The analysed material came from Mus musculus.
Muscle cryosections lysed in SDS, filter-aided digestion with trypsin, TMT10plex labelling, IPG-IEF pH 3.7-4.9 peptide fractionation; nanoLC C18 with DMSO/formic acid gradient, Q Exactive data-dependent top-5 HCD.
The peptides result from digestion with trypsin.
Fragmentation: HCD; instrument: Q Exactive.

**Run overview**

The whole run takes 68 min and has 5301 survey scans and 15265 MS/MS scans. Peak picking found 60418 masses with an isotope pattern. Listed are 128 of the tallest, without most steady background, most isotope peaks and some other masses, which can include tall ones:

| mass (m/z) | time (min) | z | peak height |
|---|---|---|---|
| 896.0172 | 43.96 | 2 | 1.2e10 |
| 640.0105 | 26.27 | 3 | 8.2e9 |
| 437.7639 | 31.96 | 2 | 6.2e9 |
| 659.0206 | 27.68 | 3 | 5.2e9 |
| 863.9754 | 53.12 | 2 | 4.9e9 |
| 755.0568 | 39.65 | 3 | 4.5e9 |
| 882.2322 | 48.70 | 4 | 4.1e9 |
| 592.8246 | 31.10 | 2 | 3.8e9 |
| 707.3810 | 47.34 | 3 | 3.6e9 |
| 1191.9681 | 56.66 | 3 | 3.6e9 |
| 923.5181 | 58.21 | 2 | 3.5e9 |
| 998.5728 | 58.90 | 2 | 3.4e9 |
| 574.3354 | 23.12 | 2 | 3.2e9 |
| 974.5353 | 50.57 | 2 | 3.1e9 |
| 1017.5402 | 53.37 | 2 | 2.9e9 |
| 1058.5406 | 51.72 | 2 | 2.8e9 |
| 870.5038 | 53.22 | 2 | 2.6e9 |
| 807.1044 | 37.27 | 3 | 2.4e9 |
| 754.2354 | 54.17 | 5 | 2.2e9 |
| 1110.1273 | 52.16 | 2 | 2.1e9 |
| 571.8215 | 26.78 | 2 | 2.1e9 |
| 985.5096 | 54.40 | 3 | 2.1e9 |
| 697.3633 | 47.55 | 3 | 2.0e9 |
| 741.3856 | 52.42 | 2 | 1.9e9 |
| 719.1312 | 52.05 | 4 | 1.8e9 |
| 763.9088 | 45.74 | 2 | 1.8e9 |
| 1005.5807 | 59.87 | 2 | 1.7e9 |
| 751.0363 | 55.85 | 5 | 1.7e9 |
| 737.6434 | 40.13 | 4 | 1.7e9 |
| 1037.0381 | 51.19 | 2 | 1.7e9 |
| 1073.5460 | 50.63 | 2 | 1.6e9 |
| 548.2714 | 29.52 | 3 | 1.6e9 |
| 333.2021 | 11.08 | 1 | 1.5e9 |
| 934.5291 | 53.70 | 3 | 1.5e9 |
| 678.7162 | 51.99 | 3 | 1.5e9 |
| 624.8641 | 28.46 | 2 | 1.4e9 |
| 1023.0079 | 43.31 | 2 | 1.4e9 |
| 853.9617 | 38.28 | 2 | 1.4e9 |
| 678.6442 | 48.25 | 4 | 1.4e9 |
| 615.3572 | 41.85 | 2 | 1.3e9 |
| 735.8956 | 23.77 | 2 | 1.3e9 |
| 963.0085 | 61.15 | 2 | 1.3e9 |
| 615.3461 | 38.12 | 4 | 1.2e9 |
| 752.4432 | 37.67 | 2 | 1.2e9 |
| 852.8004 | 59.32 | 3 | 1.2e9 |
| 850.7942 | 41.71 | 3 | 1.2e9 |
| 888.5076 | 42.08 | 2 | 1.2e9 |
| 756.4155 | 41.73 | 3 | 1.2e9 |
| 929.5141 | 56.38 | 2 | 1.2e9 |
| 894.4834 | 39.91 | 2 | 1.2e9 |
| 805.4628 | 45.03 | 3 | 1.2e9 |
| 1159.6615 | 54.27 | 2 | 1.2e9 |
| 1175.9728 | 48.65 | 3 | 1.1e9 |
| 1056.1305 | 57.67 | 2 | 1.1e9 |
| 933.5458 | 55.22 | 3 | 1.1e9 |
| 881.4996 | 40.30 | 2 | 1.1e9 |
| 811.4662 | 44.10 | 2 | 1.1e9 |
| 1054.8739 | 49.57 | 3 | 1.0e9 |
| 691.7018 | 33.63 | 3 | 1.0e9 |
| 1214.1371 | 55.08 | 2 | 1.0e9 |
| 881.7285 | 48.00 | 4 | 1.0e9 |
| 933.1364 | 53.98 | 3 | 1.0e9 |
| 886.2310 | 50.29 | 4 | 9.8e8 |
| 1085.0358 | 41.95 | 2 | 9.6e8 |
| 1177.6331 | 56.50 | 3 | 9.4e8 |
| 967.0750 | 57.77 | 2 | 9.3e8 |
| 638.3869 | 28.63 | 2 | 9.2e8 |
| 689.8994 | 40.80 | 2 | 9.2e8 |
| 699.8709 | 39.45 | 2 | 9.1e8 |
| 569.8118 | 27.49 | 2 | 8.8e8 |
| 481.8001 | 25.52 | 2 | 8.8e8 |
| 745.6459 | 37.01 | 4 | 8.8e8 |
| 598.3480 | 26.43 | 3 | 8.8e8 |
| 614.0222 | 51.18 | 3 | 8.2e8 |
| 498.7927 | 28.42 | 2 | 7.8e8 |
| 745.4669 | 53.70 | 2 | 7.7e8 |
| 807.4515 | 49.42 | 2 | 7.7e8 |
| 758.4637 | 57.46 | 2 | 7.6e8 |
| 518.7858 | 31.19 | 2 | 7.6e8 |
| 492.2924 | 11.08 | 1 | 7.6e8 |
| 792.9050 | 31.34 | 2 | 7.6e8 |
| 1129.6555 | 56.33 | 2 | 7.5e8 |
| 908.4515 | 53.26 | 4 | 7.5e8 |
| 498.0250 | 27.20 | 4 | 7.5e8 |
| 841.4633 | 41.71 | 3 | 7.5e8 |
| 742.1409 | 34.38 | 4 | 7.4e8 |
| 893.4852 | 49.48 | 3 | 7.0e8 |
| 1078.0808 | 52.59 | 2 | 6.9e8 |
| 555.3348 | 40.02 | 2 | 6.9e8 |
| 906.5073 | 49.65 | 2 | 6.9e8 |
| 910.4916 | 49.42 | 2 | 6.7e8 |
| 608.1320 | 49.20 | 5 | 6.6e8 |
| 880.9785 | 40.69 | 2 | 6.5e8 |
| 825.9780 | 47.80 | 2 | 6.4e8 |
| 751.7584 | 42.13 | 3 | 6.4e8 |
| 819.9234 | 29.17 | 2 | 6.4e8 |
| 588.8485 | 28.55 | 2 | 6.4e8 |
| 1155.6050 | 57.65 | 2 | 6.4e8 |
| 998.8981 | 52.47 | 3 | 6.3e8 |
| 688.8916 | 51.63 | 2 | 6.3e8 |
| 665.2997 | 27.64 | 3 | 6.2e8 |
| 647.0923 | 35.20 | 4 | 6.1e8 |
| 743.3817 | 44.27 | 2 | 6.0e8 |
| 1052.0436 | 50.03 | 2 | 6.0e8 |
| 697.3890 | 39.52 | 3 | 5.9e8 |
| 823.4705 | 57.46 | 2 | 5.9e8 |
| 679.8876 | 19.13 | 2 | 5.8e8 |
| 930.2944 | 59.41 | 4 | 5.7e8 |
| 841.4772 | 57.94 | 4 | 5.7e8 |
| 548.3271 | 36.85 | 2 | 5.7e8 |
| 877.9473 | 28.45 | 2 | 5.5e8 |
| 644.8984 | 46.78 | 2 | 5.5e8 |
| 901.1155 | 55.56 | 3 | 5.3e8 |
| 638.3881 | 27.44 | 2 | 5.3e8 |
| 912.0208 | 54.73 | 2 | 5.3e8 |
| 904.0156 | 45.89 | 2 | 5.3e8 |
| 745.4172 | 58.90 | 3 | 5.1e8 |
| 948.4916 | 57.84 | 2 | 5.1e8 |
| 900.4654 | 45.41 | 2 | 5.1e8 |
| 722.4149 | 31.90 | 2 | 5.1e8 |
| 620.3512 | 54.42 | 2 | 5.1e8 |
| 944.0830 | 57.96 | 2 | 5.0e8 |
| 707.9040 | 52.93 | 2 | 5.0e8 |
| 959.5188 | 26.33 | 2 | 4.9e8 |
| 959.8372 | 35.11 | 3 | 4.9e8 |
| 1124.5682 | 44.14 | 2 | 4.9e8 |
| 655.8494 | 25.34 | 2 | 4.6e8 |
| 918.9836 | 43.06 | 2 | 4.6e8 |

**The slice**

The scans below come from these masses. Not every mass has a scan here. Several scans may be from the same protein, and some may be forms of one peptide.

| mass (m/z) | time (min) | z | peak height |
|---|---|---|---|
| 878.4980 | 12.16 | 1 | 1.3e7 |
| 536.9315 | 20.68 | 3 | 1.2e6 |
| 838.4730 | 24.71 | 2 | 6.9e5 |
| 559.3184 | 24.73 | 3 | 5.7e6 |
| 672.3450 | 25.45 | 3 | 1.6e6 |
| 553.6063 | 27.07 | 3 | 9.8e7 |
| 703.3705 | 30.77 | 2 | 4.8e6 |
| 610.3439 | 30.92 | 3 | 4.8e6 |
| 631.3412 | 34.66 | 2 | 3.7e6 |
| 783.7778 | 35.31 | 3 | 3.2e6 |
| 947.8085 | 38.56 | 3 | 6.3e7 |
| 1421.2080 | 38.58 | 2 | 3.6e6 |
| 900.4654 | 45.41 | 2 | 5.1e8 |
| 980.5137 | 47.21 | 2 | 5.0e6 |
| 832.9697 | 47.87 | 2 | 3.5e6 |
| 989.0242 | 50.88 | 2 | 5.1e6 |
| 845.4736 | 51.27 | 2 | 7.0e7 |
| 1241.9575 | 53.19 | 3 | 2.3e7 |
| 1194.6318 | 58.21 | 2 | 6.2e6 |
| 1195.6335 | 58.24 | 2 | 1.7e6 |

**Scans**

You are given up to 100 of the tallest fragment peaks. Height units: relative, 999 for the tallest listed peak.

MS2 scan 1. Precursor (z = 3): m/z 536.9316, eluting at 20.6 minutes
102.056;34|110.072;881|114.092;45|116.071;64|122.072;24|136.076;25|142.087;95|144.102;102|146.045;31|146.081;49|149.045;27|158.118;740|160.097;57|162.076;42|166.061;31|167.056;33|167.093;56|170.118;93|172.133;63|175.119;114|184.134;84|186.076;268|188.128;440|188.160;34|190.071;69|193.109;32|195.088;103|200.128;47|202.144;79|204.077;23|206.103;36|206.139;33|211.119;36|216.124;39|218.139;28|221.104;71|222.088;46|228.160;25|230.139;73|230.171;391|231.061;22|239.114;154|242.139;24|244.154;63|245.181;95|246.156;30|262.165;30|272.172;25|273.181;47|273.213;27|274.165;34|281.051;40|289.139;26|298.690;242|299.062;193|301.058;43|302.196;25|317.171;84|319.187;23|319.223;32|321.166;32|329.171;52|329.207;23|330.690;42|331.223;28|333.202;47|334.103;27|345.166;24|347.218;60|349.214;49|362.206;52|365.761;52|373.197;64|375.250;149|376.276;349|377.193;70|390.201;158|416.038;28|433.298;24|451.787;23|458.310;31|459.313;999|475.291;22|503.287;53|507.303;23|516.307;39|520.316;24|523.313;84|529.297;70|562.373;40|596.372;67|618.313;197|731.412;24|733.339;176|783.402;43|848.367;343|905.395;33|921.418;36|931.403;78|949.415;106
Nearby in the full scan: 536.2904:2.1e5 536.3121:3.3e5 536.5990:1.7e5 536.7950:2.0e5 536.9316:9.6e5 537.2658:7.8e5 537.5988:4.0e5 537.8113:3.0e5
Peak annotations: [(459.313, "y2-CH4SO"), (110.072, "immonium H"), (230.171, "whole tag"), (376.276, "y1"), (848.367, "b5"), (298.690, "y3-CH4SO^2"), (618.313, "b3"), (733.339, "b4"), (390.201, "b1"), (949.415, "b6"), (523.313, "y2"), (931.403, "b6-H2O"), (596.372, "y3-CH4SO"), (503.287, "b2"), (362.206, "a1"), (330.690, "y3^2"), (921.418, "a6"), (475.291, "a2")]
Top candidate: [TMT6plex]-C[Carbamidomethyl]LDDDTHM[Oxidation]K[TMT6plex]
Conf.: 0.99
Source protein: Rho GTPase-activating protein 18 (Arhgap18, Q8K0Q5)

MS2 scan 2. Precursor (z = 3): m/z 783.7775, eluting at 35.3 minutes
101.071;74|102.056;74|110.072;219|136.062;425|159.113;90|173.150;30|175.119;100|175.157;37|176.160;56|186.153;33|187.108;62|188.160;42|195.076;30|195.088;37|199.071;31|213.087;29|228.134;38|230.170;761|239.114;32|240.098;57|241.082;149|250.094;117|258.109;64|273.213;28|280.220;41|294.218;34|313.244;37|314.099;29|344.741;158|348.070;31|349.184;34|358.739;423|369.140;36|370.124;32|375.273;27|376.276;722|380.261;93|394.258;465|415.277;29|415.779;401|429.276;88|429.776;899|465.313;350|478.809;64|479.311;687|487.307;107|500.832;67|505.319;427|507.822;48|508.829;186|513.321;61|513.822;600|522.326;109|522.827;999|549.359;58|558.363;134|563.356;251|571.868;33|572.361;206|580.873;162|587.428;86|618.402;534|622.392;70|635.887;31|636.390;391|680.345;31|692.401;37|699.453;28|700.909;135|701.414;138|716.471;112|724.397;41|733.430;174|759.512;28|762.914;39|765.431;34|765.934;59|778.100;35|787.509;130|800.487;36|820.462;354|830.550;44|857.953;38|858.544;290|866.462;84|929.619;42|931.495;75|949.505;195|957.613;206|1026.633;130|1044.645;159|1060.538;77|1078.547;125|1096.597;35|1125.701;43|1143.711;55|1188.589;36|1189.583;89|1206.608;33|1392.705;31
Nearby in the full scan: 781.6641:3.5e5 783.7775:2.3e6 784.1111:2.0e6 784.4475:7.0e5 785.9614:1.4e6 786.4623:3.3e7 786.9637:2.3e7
Peak annotations: [(522.827, "b6^2"), (429.776, "b4^2"), (230.170, "whole tag"), (376.276, "y1"), (479.311, "b5^2"), (513.822, "b6-H2O^2"), (618.402, "y3"), (394.258, "b3^2"), (505.319, "y2"), (358.739, "b2^2"), (636.390, "b8^2"), (820.462, "y5"), (858.544, "b4"), (563.356, "b7-H2O^2"), (957.613, "b5"), (572.361, "b7^2"), (949.505, "y6"), (733.430, "y4"), (1044.645, "b6"), (701.414, "b9^2 13C"), (700.909, "b9^2"), (1026.633, "b6-H2O"), (787.509, "b3"), (1078.547, "y7"), (716.471, "b2"), (487.307, "y2-H2O"), (159.113, "internal VS-CO"), (1189.583, "y8-NH3"), (587.428, "b1"), (866.462, "b12^2"), (1060.538, "y7-H2O"), (931.495, "y6-H2O"), (102.056, "immonium E"), (101.071, "immonium Q"), (258.109, "internal QE"), (187.108, "internal VS"), (765.934, "b10^2 13C"), (240.098, "internal QE-H2O"), (1143.711, "b7"), (830.550, "a4"), (1125.701, "b7-H2O"), (929.619, "a5"), (857.953, "b12-NH3^2"), (228.134, "internal VQ"), (692.401, "b9-NH3^2"), (1188.589, "y8-H2O"), (778.100, "prec-NH3^3"), (294.218, "b1^2"), (765.431, "b10^2"), (1206.608, "y8"), (1392.705, "y10"), (759.512, "a3")]
Top candidate: [TMT6plex]-K[TMT6plex]EAAVSVQEESDLEK[TMT6plex]
Conf.: 0.99
Source protein: Cytoplasmic dynein 1 intermediate chain 2 (Dync1i2, O88487)

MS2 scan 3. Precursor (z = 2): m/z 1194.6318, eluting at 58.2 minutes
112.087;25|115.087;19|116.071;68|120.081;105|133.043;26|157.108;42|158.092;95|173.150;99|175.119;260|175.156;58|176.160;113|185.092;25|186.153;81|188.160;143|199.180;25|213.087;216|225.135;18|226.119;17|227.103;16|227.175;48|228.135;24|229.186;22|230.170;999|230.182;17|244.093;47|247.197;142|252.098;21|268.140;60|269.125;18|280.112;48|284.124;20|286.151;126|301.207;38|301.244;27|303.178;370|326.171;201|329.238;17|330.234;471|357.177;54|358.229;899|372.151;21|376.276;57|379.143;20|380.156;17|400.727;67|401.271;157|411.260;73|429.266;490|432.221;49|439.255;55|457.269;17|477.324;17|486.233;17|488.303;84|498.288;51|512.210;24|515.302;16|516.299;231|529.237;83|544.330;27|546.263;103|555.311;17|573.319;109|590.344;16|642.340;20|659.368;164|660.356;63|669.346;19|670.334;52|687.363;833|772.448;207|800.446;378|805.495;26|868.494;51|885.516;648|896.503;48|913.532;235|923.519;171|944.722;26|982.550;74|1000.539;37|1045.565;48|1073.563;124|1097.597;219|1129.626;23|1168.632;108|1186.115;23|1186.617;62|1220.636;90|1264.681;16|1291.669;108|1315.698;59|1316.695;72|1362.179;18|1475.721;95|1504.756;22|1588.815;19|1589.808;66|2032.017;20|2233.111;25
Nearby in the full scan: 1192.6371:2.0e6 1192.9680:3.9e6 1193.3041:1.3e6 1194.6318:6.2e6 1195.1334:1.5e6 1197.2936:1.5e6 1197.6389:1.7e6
Peak annotations: [(230.170, "whole tag"), (358.229, "b1"), (687.363, "b5"), (885.516, "y7"), (429.266, "b2"), (330.234, "a1"), (800.446, "b6"), (303.178, "y2"), (175.119, "y1"), (913.532, "b7"), (516.299, "b3"), (1097.597, "y9"), (213.087, "internal PD"), (772.448, "a6"), (326.171, "internal PDL"), (659.368, "a5"), (401.271, "a2"), (286.151, "y2-NH3"), (1073.563, "b8"), (573.319, "b4"), (1168.632, "y10"), (1291.669, "b10"), (120.081, "immonium F"), (546.263, "y4"), (158.092, "y1-NH3"), (1475.721, "y12"), (1220.636, "b9"), (488.303, "a3"), (529.237, "y4-NH3"), (411.260, "b2-H2O"), (1316.695, "y11 13C"), (1186.617, "prec-NH3^2 13C"), (1315.698, "y11"), (439.255, "internal PDLI"), (357.177, "internal INE"), (670.334, "b5-NH3"), (498.288, "b3-H2O"), (868.494, "y7-NH3"), (432.221, "y3"), (227.175, "internal LL"), (896.503, "b7-NH3"), (1045.565, "a8"), (244.093, "internal NE"), (157.108, "y1-H2O"), (1000.539, "y8"), (133.043, "immonium C(cam)"), (199.180, "internal LL-CO"), (112.087, "immonium R-NH3"), (185.092, "internal PD-CO"), (228.135, "internal NL"), (1186.115, "prec-NH3^2"), (372.151, "internal NEQ"), (284.124, "internal APD"), (379.143, "internal C[Carbamidomethyl]FA"), (1588.815, "y13"), (669.346, "b5-H2O"), (555.311, "b4-H2O")]
Top candidate: [TMT6plex]-QASGNLLC[Carbamidomethyl]FAPDLIINEQR
Conf.: 0.99
Source protein: Glucocorticoid receptor (Nr3c1, P06537)

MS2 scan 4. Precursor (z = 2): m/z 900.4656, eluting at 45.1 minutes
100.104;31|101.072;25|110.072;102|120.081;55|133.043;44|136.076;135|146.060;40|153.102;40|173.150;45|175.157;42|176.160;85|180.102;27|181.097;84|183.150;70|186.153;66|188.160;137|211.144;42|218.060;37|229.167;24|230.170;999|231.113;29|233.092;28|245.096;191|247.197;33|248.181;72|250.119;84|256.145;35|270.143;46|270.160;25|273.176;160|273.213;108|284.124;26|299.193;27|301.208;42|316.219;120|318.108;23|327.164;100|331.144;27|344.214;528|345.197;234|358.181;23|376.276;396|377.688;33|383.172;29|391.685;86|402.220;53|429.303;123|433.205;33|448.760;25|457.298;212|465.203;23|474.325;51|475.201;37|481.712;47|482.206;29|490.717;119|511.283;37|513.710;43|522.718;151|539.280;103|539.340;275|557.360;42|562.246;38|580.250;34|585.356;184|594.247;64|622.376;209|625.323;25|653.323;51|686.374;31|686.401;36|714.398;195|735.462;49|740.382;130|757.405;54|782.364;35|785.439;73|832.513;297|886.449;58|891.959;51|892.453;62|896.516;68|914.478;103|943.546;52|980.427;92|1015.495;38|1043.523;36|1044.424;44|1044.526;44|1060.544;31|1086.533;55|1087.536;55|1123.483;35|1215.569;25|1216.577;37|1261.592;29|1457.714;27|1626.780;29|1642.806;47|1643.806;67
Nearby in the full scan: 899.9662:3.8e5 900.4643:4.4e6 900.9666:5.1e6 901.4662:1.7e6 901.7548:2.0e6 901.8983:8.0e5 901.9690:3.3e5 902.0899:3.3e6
Peak annotations: [(230.170, "whole tag"), (344.214, "b1"), (376.276, "y1"), (539.340, "y2"), (457.298, "b2"), (714.398, "b4"), (585.356, "b3"), (136.076, "immonium Y"), (740.382, "y3-NH3"), (429.303, "a2"), (316.219, "a1"), (914.478, "b6"), (785.439, "b5"), (892.453, "prec-NH3^2 13C"), (886.449, "y4"), (1087.536, "y6 13C"), (1086.533, "y6"), (757.405, "y3"), (891.959, "prec-NH3^2"), (1044.526, "b7 13C"), (557.360, "a3"), (1015.495, "y5"), (1216.577, "y7 13C"), (686.401, "a4"), (1043.523, "b7"), (1261.592, "b8"), (1215.569, "y7"), (101.072, "immonium Q")]
Top candidate: [TMT6plex]-NLQEAEEW[Dioxidation]YK[TMT6plex]
Conf.: 0.90
Source protein: Vimentin (Vim, P20152) (or a close relative)

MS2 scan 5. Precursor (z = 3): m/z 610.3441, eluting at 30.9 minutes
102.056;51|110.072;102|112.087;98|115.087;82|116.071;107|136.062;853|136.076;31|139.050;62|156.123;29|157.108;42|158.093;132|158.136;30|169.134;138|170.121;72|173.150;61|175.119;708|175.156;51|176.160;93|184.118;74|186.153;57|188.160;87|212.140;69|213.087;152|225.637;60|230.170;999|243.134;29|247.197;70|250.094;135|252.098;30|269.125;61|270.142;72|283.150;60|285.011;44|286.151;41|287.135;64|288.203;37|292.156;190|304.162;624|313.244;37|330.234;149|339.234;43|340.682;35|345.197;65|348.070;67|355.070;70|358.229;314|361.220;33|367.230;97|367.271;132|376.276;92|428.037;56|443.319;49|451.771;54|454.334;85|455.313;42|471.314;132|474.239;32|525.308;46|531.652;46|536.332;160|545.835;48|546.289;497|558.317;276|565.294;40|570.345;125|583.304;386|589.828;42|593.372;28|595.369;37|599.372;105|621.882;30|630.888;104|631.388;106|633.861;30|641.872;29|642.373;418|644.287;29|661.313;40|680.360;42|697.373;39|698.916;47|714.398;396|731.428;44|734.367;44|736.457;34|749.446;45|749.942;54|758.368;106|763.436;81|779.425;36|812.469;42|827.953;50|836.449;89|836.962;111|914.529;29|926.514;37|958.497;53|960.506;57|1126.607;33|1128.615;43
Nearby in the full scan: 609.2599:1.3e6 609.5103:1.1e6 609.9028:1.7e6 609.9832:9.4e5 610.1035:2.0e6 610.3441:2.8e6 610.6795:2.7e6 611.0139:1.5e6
Peak annotations: [(230.170, "whole tag"), (175.119, "y1"), (304.162, "y2"), (546.289, "y4"), (642.373, "b7^2"), (714.398, "b4"), (358.229, "b1"), (558.317, "y7^2"), (536.332, "b5^2"), (330.234, "a1"), (158.093, "y1-NH3"), (471.314, "b2"), (570.345, "internal DK[TMT6plex]P"), (758.368, "y6"), (599.372, "b3"), (112.087, "immonium R-NH3"), (763.436, "b9^2"), (287.135, "y2-NH3"), (102.056, "immonium E"), (827.953, "b10^2"), (443.319, "a2"), (698.916, "b8^2"), (157.108, "y1-H2O"), (286.151, "y2-H2O"), (661.313, "y5"), (697.373, "b4-NH3"), (633.861, "b7-NH3^2"), (644.287, "y5-NH3")]
Top candidate: [TMT6plex]-QLQDK[TMT6plex]PDLEER
Conf.: 0.99
Source protein: Calcium-independent phospholipase A2-gamma (Pnpla8, Q8K1N1)

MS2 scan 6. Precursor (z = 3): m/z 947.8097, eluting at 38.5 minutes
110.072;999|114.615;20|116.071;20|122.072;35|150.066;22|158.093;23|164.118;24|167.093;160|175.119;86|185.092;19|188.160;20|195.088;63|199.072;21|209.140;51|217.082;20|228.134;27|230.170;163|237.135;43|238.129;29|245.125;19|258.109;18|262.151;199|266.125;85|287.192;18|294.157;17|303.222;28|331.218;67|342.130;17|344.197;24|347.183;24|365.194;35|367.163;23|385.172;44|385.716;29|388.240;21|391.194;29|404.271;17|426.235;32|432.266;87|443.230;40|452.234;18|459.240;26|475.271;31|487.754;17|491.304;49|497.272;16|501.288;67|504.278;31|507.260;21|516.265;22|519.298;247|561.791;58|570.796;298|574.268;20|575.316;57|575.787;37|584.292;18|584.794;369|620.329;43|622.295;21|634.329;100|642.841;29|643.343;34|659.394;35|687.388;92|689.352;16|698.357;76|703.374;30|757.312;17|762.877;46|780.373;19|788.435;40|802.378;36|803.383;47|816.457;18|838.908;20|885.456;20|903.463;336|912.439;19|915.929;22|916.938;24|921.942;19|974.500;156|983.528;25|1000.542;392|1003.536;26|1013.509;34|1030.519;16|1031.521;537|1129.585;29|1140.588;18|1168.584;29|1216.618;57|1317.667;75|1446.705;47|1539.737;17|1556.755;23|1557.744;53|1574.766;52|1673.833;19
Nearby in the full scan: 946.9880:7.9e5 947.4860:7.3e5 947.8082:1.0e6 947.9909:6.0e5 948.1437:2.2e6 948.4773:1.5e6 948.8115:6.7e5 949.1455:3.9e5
Peak annotations: [(110.072, "immonium H"), (1031.521, "b9"), (1000.542, "y9"), (584.794, "b10^2"), (903.463, "b7"), (519.298, "b3"), (262.151, "y2"), (230.170, "whole tag"), (167.093, "internal GH-CO"), (974.500, "b8"), (634.329, "b11^2"), (687.388, "b5"), (432.266, "b2"), (175.119, "y1"), (266.125, "internal AGH"), (698.357, "b12^2"), (1317.667, "y12"), (331.218, "b1"), (501.288, "b3-H2O"), (195.088, "internal GH"), (575.316, "y5"), (1216.618, "y11"), (1557.744, "y14-NH3"), (1574.766, "y14"), (209.140, "internal HV-CO"), (491.304, "a3"), (1446.705, "y13"), (762.877, "b13^2"), (385.172, "internal PATD"), (237.135, "internal HV"), (788.435, "b6"), (575.787, "b10-H2O^2"), (659.394, "a5"), (365.194, "internal HVQ"), (1013.509, "b9-H2O"), (426.235, "internal PSLQ"), (504.278, "y4"), (703.374, "y6"), (391.194, "y3"), (1168.584, "b10"), (1129.585, "y10"), (303.222, "a1"), (228.134, "internal VQ"), (1556.755, "y14-H2O"), (158.093, "y1-NH3"), (199.072, "internal TD-H2O"), (885.456, "b7-H2O"), (217.082, "internal TD"), (185.092, "internal SP"), (1673.833, "y15"), (245.125, "y2-NH3"), (912.439, "b16-H2O^2"), (258.109, "internal QE"), (1140.588, "a10"), (816.457, "y7"), (294.157, "internal GHV"), (404.271, "a2"), (497.272, "internal PSLQA"), (689.352, "b12-H2O^2")]
Top candidate: [TMT6plex]-TTSPATDAGHVQETSEPSLQALESR
Conf.: 0.99
Source protein: Aminoacyl tRNA synthase complex-interacting multifunctional protein 2 (Aimp2, Q8R010)

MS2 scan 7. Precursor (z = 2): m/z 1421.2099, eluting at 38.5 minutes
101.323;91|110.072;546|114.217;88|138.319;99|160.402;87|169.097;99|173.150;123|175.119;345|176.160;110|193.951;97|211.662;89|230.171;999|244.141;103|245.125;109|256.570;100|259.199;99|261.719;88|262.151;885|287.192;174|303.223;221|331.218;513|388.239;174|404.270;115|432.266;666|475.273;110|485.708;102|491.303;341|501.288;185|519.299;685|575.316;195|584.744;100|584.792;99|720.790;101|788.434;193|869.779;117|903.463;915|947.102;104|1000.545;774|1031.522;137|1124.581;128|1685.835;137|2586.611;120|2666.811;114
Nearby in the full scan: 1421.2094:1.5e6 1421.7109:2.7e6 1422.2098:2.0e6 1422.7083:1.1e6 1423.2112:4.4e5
Same neutral mass as scan 6, in a different charge state and at about the same time. Shared peaks include scan 6's b3, b6, b7, b9, y1, y2, y5 and y9.
Peak annotations: [(230.171, "whole tag"), (903.463, "b7"), (262.151, "y2"), (1000.545, "y9"), (519.299, "b3"), (432.266, "b2"), (110.072, "immonium H"), (331.218, "b1"), (175.119, "y1"), (491.303, "a3"), (303.223, "a1"), (575.316, "y5"), (788.434, "b6"), (501.288, "b3-H2O"), (1031.522, "b9"), (404.270, "a2"), (245.125, "y2-NH3"), (244.141, "y2-H2O"), (169.097, "internal PA")]
Top candidate: [TMT6plex]-TTSPATDAGHVQETSEPSLQALESR
Conf.: 0.90
Source protein: Aminoacyl tRNA synthase complex-interacting multifunctional protein 2 (Aimp2, Q8R010)

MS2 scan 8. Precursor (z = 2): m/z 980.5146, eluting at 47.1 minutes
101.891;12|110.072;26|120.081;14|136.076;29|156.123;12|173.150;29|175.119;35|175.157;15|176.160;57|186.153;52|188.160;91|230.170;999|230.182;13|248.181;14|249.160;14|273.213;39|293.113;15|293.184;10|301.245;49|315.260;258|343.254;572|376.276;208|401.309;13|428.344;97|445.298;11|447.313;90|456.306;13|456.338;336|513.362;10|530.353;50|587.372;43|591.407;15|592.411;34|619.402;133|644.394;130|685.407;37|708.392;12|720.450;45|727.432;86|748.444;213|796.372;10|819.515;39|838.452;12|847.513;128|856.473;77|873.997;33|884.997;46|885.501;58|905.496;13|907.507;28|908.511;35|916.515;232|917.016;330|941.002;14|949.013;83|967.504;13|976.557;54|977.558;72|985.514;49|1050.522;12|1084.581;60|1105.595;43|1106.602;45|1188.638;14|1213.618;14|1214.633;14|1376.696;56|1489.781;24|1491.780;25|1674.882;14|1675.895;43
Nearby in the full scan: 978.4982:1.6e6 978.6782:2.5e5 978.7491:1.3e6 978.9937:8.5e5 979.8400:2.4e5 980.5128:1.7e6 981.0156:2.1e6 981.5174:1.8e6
Peak annotations: [(230.170, "whole tag"), (343.254, "b1"), (456.338, "b2"), (315.260, "a1"), (748.444, "b4"), (376.276, "y1"), (619.402, "b3"), (644.394, "y5-CH4SO"), (847.513, "b5"), (428.344, "a2"), (447.313, "y2"), (976.557, "b6"), (530.353, "y3-CH4SO"), (1106.602, "b7 13C"), (720.450, "a4"), (1105.595, "b7"), (587.372, "y4-CH4SO"), (819.515, "a5"), (136.076, "immonium Y"), (591.407, "a3"), (1188.638, "b8-CH4SO"), (708.392, "y5")]
Top candidate: [TMT6plex]-LIYEVEEM[Oxidation]GGM[Oxidation]AK[TMT6plex]
Conf.: 0.99
Source protein: Methylmalonyl-CoA mutase, mitochondrial (Mmut, P16332)

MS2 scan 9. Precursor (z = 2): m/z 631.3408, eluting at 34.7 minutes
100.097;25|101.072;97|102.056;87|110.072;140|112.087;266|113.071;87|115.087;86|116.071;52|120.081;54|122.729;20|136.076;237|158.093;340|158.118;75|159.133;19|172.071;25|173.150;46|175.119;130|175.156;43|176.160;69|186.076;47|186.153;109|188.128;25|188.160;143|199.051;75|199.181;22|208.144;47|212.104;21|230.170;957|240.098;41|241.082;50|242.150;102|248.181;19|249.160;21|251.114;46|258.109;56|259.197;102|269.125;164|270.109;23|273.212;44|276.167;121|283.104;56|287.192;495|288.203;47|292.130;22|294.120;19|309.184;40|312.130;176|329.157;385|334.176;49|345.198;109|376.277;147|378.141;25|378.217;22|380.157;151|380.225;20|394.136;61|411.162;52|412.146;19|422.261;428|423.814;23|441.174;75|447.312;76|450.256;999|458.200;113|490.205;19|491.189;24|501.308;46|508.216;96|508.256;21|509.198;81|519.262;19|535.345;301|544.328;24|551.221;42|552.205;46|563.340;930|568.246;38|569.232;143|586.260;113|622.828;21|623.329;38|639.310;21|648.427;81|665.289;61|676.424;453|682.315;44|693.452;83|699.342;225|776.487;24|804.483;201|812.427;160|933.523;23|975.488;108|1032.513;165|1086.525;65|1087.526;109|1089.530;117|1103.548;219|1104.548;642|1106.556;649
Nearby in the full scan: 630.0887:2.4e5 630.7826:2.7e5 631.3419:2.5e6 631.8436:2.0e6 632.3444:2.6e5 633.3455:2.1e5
Peak annotations: [(450.256, "b2"), (230.170, "whole tag"), (563.340, "b3"), (287.192, "b1"), (676.424, "b4"), (422.261, "a2"), (329.157, "y3"), (158.093, "y1-NH3"), (535.345, "a3"), (112.087, "immonium R-NH3"), (136.076, "immonium Y"), (699.342, "y6"), (804.483, "b5"), (312.130, "y3-NH3"), (812.427, "y7"), (569.232, "y5-NH3"), (175.119, "y1"), (586.260, "y5"), (458.200, "y4"), (975.488, "y8"), (242.150, "internal LQ"), (259.197, "a1"), (101.072, "immonium Q"), (102.056, "immonium E"), (648.427, "a4"), (441.174, "y4-NH3"), (258.109, "internal QE"), (682.315, "y6-NH3"), (240.098, "internal QE-H2O"), (568.246, "y5-H2O"), (776.487, "a5"), (933.523, "b6"), (622.828, "prec-NH3^2"), (412.146, "internal QED[Dehydrated]G")]
Top candidate: [TMT6plex]-GYILQED[Dehydrated]GR
Conf.: 0.85
Source protein: Fibrillin-1 (Fbn1, Q61554)

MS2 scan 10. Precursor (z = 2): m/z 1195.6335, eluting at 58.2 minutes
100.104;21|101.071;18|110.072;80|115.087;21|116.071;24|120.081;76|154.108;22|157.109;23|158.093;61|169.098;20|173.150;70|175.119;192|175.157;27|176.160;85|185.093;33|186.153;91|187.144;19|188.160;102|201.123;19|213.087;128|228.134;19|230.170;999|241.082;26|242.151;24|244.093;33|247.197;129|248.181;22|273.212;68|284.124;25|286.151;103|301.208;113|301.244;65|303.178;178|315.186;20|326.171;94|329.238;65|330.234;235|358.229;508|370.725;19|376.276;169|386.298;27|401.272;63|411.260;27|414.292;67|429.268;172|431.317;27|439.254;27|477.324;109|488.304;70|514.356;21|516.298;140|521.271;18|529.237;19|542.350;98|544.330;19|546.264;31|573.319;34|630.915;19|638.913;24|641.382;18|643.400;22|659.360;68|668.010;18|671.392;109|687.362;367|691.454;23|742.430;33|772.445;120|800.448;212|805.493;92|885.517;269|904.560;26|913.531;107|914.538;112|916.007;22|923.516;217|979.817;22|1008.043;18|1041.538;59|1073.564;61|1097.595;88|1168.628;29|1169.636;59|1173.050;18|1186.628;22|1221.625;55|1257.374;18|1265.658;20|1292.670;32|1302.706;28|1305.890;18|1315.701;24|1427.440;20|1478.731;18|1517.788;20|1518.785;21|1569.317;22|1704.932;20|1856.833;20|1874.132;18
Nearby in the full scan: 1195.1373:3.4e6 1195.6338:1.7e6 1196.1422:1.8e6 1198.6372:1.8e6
Peak annotations: [(230.170, "whole tag"), (358.229, "b1"), (687.362, "b5"), (885.517, "y7"), (330.234, "a1"), (800.448, "b6"), (175.119, "y1"), (303.178, "y2"), (429.268, "b2"), (516.298, "b3"), (213.087, "internal PD"), (914.538, "b7 13C"), (913.531, "b7"), (286.151, "y2-NH3"), (326.171, "internal PDL"), (1097.595, "y9"), (120.081, "immonium F"), (488.304, "a3"), (401.272, "a2"), (158.093, "y1-NH3"), (1073.564, "b8"), (1169.636, "y10 13C"), (573.319, "b4"), (244.093, "internal NE"), (185.093, "internal PD-CO"), (546.264, "y4"), (1168.628, "y10"), (439.254, "internal PDLI"), (411.260, "b2-H2O"), (284.124, "internal APD"), (1315.701, "y11"), (157.109, "y1-H2O"), (169.098, "internal AP"), (529.237, "y4-NH3"), (228.134, "internal NL"), (101.071, "immonium Q")]
Top candidate: [TMT6plex]-QASGNLLC[Carbamidomethyl]FAPDLIINEQR at M+2
Conf.: 0.99
Source protein: Glucocorticoid receptor (Nr3c1, P06537)

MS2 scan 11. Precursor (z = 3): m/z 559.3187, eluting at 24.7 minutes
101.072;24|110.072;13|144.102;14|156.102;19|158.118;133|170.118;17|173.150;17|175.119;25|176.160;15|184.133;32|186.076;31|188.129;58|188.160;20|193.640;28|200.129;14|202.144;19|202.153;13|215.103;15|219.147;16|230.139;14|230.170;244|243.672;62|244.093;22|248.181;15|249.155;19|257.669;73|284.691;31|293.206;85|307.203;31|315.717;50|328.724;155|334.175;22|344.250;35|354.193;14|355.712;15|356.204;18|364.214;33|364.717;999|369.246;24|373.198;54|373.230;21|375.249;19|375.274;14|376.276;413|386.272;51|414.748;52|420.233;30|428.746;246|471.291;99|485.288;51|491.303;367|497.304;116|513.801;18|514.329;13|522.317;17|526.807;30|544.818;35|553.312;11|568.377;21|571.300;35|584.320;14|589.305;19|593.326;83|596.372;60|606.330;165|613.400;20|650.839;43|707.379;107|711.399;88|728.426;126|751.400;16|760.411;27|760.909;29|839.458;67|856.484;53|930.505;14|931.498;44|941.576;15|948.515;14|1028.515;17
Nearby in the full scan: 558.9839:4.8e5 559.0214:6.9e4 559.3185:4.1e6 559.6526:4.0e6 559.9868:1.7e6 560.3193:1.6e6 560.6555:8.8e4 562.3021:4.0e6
Peak annotations: [(364.717, "b4^2"), (376.276, "y1"), (491.303, "y2"), (428.746, "b5^2"), (230.170, "whole tag"), (606.330, "y3"), (728.426, "b4"), (497.304, "b2-NH3"), (707.379, "y4"), (711.399, "b4-NH3"), (593.326, "b8^2"), (257.669, "b2^2"), (839.458, "b5-NH3"), (596.372, "b3-NH3"), (856.484, "b5"), (386.272, "b1"), (485.288, "b6^2"), (931.498, "y6-NH3"), (650.839, "b9^2"), (307.203, "b3^2"), (420.233, "b5-NH3^2"), (526.807, "b7-H2O^2"), (193.640, "b1^2"), (101.072, "immonium Q"), (244.093, "internal DQ"), (613.400, "b3"), (589.305, "y3-NH3"), (249.155, "b2-NH3^2"), (356.204, "b4-NH3^2"), (355.712, "b4-H2O^2"), (215.103, "internal VD"), (584.320, "b8-H2O^2"), (948.515, "y6"), (354.193, "y4^2"), (930.505, "y6-H2O"), (514.329, "b2"), (553.312, "prec-H2O^3")]
Top candidate: [TMT6plex]-RQVDQLTN[Deamidated]DK[TMT6plex]
Conf.: 0.99
Source protein: Vimentin (Vim, P20152)

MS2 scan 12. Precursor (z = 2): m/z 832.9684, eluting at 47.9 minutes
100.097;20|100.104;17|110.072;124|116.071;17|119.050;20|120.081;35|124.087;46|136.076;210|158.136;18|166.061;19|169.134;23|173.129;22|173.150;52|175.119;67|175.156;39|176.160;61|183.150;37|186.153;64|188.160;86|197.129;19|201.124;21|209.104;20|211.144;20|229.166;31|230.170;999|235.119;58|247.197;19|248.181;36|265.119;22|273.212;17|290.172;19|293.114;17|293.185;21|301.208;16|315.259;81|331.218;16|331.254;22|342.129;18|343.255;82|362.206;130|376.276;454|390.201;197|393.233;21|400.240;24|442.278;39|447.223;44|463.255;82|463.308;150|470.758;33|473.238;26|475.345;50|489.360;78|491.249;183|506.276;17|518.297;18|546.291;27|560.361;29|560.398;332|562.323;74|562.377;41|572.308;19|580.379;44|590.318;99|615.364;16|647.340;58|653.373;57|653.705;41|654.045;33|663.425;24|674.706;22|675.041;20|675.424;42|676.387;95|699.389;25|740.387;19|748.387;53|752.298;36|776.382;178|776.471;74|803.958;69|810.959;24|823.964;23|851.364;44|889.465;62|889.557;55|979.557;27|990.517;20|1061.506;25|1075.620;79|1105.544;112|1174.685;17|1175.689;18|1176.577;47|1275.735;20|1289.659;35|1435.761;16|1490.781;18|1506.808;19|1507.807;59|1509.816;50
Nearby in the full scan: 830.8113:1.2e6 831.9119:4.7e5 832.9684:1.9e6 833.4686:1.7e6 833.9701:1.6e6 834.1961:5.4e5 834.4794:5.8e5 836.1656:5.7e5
Peak annotations: [(230.170, "whole tag"), (376.276, "y1"), (560.398, "y3"), (390.201, "b1"), (491.249, "b2"), (776.382, "b5"), (362.206, "a1"), (1105.544, "b8"), (590.318, "b3"), (463.255, "a2"), (1075.620, "y8"), (489.360, "y2"), (562.323, "a3"), (776.471, "y5"), (889.465, "b6"), (647.340, "b4"), (889.557, "y6"), (748.387, "a5"), (1176.577, "b9"), (675.424, "y4"), (1289.659, "b10"), (473.238, "b2-H2O"), (823.964, "prec-H2O^2"), (1275.735, "y10"), (990.517, "b7"), (572.308, "b3-H2O"), (1175.689, "y9 13C"), (1174.685, "y9")]
Top candidate: [TMT6plex]-C[Carbamidomethyl]TVGEITDALK[TMT6plex]
Conf.: 0.99
Source protein: Methylmalonyl-CoA mutase, mitochondrial (Mmut, P16332)

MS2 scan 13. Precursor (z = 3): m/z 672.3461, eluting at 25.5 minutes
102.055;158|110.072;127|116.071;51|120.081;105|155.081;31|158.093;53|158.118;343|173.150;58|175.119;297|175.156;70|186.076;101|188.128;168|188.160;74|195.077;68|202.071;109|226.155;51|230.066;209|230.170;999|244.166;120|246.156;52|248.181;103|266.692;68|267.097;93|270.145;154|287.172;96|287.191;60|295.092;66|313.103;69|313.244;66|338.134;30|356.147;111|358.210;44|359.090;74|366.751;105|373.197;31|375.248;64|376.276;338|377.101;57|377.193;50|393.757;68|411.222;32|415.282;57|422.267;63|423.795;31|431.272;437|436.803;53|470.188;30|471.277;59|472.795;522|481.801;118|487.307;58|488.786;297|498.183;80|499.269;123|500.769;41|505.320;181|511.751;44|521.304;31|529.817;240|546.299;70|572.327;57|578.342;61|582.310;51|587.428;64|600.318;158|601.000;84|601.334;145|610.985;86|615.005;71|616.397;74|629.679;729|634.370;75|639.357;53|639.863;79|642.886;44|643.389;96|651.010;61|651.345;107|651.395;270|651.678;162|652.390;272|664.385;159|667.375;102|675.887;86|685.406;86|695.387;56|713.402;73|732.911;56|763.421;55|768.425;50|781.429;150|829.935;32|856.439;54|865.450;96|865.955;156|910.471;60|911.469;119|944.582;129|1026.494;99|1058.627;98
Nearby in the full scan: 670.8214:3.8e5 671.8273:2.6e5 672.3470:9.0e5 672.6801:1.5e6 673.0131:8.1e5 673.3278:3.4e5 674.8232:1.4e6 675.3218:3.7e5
Peak annotations: [(230.170, "whole tag"), (431.272, "y5^2"), (175.119, "y1"), (488.786, "y6^2"), (651.678, "prec-CH4SO^3 13C2"), (600.318, "b4-CH4SO"), (102.055, "immonium E"), (499.269, "b3-CH4SO"), (651.345, "prec-CH4SO^3 13C"), (366.751, "y4^2"), (616.397, "y3-NH3"), (713.402, "b5-CH4SO"), (546.299, "y7^2"), (266.692, "y2^2"), (422.267, "y5-H2O^2"), (651.010, "prec-CH4SO^3"), (287.191, "b1"), (158.093, "y1-NH3")]
Top candidate: [TMT6plex]-GM[Oxidation]ETIM[Oxidation]DDEVTK[TMT6plex]R
Conf.: 0.90
Source protein: Glycerol-3-phosphate acyltransferase 4 (Gpat4, Q8K2C8)

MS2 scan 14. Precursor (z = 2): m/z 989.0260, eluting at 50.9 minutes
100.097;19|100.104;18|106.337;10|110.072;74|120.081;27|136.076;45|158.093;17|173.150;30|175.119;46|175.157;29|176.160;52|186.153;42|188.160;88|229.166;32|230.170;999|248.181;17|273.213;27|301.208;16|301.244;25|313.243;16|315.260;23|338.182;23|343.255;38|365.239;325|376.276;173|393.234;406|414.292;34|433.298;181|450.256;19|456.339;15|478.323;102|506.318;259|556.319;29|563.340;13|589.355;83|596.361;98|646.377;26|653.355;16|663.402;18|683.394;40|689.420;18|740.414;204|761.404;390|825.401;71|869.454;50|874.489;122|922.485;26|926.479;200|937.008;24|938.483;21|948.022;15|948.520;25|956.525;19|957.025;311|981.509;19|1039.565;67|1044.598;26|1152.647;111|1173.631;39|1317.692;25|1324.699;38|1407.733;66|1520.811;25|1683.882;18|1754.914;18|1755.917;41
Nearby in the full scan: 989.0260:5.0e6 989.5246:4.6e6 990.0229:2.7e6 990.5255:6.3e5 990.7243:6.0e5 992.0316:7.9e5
Peak annotations: [(230.170, "whole tag"), (393.234, "b1"), (761.404, "b5-CH4SO"), (365.239, "a1"), (957.025, "prec-CH4SO^2"), (506.318, "b2"), (740.414, "y5"), (926.479, "y7"), (433.298, "y2"), (376.276, "y1"), (874.489, "b6-CH4SO"), (1152.647, "y9"), (478.323, "a2"), (596.361, "y3"), (589.355, "b3-CH4SO"), (825.401, "b5"), (1039.565, "y8"), (1407.733, "y12-CH4SO"), (869.454, "y6"), (136.076, "immonium Y"), (683.394, "y4"), (1173.631, "b9-CH4SO"), (1324.699, "y11"), (646.377, "b4-CH4SO"), (1044.598, "b8-CH4SO"), (1520.811, "y13-CH4SO"), (1317.692, "b11-CH4SO"), (938.483, "b6"), (653.355, "b3")]
Top candidate: [TMT6plex]-YLM[Oxidation]GDLLGEGSYGK[TMT6plex]
Conf.: 0.99
Source protein: Serine/threonine-protein kinase STK11 (Stk11, Q9WTK7)

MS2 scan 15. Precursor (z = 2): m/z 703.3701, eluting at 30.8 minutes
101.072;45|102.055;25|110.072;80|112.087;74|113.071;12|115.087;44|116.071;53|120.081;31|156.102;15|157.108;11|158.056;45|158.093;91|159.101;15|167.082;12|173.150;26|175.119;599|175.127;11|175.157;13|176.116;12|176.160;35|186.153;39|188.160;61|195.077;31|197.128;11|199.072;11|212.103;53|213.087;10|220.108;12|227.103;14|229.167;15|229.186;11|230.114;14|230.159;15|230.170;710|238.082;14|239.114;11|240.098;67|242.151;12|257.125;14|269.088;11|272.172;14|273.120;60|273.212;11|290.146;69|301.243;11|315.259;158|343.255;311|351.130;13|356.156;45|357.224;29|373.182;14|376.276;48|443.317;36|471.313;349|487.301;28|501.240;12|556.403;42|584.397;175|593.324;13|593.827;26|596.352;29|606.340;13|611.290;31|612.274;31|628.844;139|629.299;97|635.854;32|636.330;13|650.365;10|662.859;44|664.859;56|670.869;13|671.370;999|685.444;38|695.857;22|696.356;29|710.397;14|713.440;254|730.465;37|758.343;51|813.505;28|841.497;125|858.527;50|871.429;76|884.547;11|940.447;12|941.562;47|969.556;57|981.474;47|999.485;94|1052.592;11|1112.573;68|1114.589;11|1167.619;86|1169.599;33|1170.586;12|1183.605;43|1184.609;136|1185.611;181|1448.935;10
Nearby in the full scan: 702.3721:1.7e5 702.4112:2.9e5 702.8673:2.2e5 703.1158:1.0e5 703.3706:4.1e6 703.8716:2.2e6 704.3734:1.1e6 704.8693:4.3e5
Peak annotations: [(671.370, "prec-CH4SO^2"), (230.170, "whole tag"), (175.119, "y1"), (471.313, "b2"), (343.255, "b1"), (713.440, "b4"), (584.397, "b3"), (315.259, "a1"), (841.497, "b5"), (629.299, "y5-CH4SO"), (999.485, "y8-CH4SO"), (158.093, "y1-NH3"), (1167.619, "b8-CH4SO"), (871.429, "y7-CH4SO"), (112.087, "immonium R-NH3"), (290.146, "y2"), (273.120, "y2-NH3"), (969.556, "b6"), (758.343, "y6-CH4SO"), (941.562, "a6"), (101.072, "immonium Q"), (556.403, "a3"), (685.444, "a4"), (443.317, "a2"), (813.505, "a5"), (102.055, "immonium E"), (373.182, "y3-CH4SO"), (501.240, "y4-CH4SO"), (1052.592, "b7-CH4SO"), (157.108, "y1-H2O")]
Top candidate: [TMT6plex]-LQLEQQM[Oxidation]DR
Conf.: 0.99
Source protein: Myomegalin (Pde4dip, Q80YT7)

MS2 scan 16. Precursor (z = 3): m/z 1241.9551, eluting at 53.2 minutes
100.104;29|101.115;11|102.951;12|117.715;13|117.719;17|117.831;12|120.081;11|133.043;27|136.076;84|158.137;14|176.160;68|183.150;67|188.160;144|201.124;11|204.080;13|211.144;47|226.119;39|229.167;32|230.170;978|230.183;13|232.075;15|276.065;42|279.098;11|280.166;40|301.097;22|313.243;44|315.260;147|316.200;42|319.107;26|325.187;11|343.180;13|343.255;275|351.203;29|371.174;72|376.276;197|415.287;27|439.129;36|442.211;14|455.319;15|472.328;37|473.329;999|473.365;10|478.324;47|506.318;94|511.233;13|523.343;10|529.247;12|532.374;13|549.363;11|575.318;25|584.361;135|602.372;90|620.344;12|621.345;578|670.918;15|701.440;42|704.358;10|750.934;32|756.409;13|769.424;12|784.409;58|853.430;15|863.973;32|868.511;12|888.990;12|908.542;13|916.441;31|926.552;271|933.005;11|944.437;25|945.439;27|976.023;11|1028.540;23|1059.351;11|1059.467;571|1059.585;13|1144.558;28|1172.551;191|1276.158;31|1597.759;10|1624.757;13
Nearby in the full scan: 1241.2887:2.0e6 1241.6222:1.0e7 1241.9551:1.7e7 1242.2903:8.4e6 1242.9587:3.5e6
Peak annotations: [(473.329, "y2"), (230.170, "whole tag"), (621.345, "b3"), (1059.467, "b6"), (343.255, "b1"), (926.552, "y6"), (376.276, "y1"), (1172.551, "b7"), (315.260, "a1"), (584.361, "y3-H2O"), (506.318, "b2"), (602.372, "y3"), (136.076, "immonium Y"), (371.174, "internal PLC[Carbamidomethyl]"), (183.150, "internal IP-CO"), (784.409, "b4"), (211.144, "internal IP"), (478.324, "a2"), (276.065, "internal C[Carbamidomethyl]D"), (701.440, "y4"), (226.119, "internal PQ"), (439.129, "internal DYC[Carbamidomethyl]"), (750.934, "y9^2"), (916.441, "a5"), (1144.558, "a7"), (415.287, "internal GK[TMT6plex]"), (945.439, "b5 13C"), (133.043, "immonium C(cam)"), (319.107, "internal C[Carbamidomethyl]AS"), (944.437, "b5"), (575.318, "internal C[Carbamidomethyl]GK[TMT6plex]"), (301.097, "internal C[Carbamidomethyl]AS-H2O"), (670.918, "y8^2"), (455.319, "y2-H2O"), (232.075, "internal C[Carbamidomethyl]A"), (442.211, "internal PLC[Carbamidomethyl]A"), (908.542, "y6-H2O"), (756.409, "a4"), (204.080, "internal C[Carbamidomethyl]A-CO"), (529.247, "internal PLC[Carbamidomethyl]AS"), (888.990, "y11^2"), (279.098, "internal YD"), (325.187, "internal PQV"), (976.023, "y13^2"), (120.081, "immonium F"), (704.358, "internal EC[Carbamidomethyl]GK[TMT6plex]")]
Top candidate: [TMT6plex]-LYDYC[Carbamidomethyl]DIPLC[Carbamidomethyl]ASASSFEC[Carbamidomethyl]GK[TMT6plex]PQVEPK[TMT6plex] at M+2
Conf.: 0.99
Source protein: Plasminogen (Plg, P20918)

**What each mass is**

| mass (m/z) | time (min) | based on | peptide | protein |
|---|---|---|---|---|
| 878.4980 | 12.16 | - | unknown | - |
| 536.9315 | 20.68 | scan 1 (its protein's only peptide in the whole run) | [TMT6plex]-C[Carbamidomethyl]LDDDTHM[Oxidation]K[TMT6plex] | Arhgap18 (rests on one peptide) |
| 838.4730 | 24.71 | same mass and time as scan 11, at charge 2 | [TMT6plex]-RQVDQLTN[Deamidated]DK[TMT6plex] | Vim |
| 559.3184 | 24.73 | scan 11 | [TMT6plex]-RQVDQLTN[Deamidated]DK[TMT6plex] | Vim |
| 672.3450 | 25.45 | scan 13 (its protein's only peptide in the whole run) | [TMT6plex]-GM[Oxidation]ETIM[Oxidation]DDEVTK[TMT6plex]R | Gpat4 (rests on one peptide) |
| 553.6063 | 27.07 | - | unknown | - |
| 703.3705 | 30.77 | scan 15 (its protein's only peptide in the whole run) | [TMT6plex]-LQLEQQM[Oxidation]DR | Pde4dip (rests on one peptide) |
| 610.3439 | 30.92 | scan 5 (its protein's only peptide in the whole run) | [TMT6plex]-QLQDK[TMT6plex]PDLEER | Pnpla8 (rests on one peptide) |
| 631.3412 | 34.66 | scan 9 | [TMT6plex]-GYILQED[Dehydrated]GR | Fbn1 |
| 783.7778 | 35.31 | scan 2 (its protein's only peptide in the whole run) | [TMT6plex]-K[TMT6plex]EAAVSVQEESDLEK[TMT6plex] | Dync1i2 (rests on one peptide) |
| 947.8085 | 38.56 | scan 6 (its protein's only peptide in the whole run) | [TMT6plex]-TTSPATDAGHVQETSEPSLQALESR | Aimp2 (rests on one peptide) |
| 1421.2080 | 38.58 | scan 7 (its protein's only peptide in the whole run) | [TMT6plex]-TTSPATDAGHVQETSEPSLQALESR | Aimp2 (rests on one peptide) |
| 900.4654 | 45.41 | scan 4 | [TMT6plex]-NLQEAEEW[Dioxidation]YK[TMT6plex] | Vim (or a close relative) |
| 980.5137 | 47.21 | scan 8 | [TMT6plex]-LIYEVEEM[Oxidation]GGM[Oxidation]AK[TMT6plex] | Mmut |
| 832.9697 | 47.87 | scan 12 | [TMT6plex]-C[Carbamidomethyl]TVGEITDALK[TMT6plex] | Mmut |
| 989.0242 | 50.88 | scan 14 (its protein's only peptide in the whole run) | [TMT6plex]-YLM[Oxidation]GDLLGEGSYGK[TMT6plex] | Stk11 (rests on one peptide) |
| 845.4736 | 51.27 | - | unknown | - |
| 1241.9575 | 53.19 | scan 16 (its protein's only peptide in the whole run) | [TMT6plex]-LYDYC[Carbamidomethyl]DIPLC[Carbamidomethyl]ASASSFEC[Carbamidomethyl]GK[TMT6plex]PQVEPK[TMT6plex] at M+2 | Plg (rests on one peptide) |
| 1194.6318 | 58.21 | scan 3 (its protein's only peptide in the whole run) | [TMT6plex]-QASGNLLC[Carbamidomethyl]FAPDLIINEQR | Nr3c1 (rests on one peptide) |
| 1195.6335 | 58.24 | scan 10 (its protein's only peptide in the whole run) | [TMT6plex]-QASGNLLC[Carbamidomethyl]FAPDLIINEQR at M+2 | Nr3c1 (rests on one peptide) |

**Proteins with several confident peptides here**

- Scans 4 and 11: 2 peptides of Vimentin (Vim, P20152). These scans cover residues 159-168 and 283-292 of its 466 residues. 1 of the peptides could also come from a close relative.
- Scans 8 and 12: 2 peptides of Methylmalonyl-CoA mutase, mitochondrial (Mmut, P16332). These scans cover residues 443-455 and 558-568 of its 748 residues.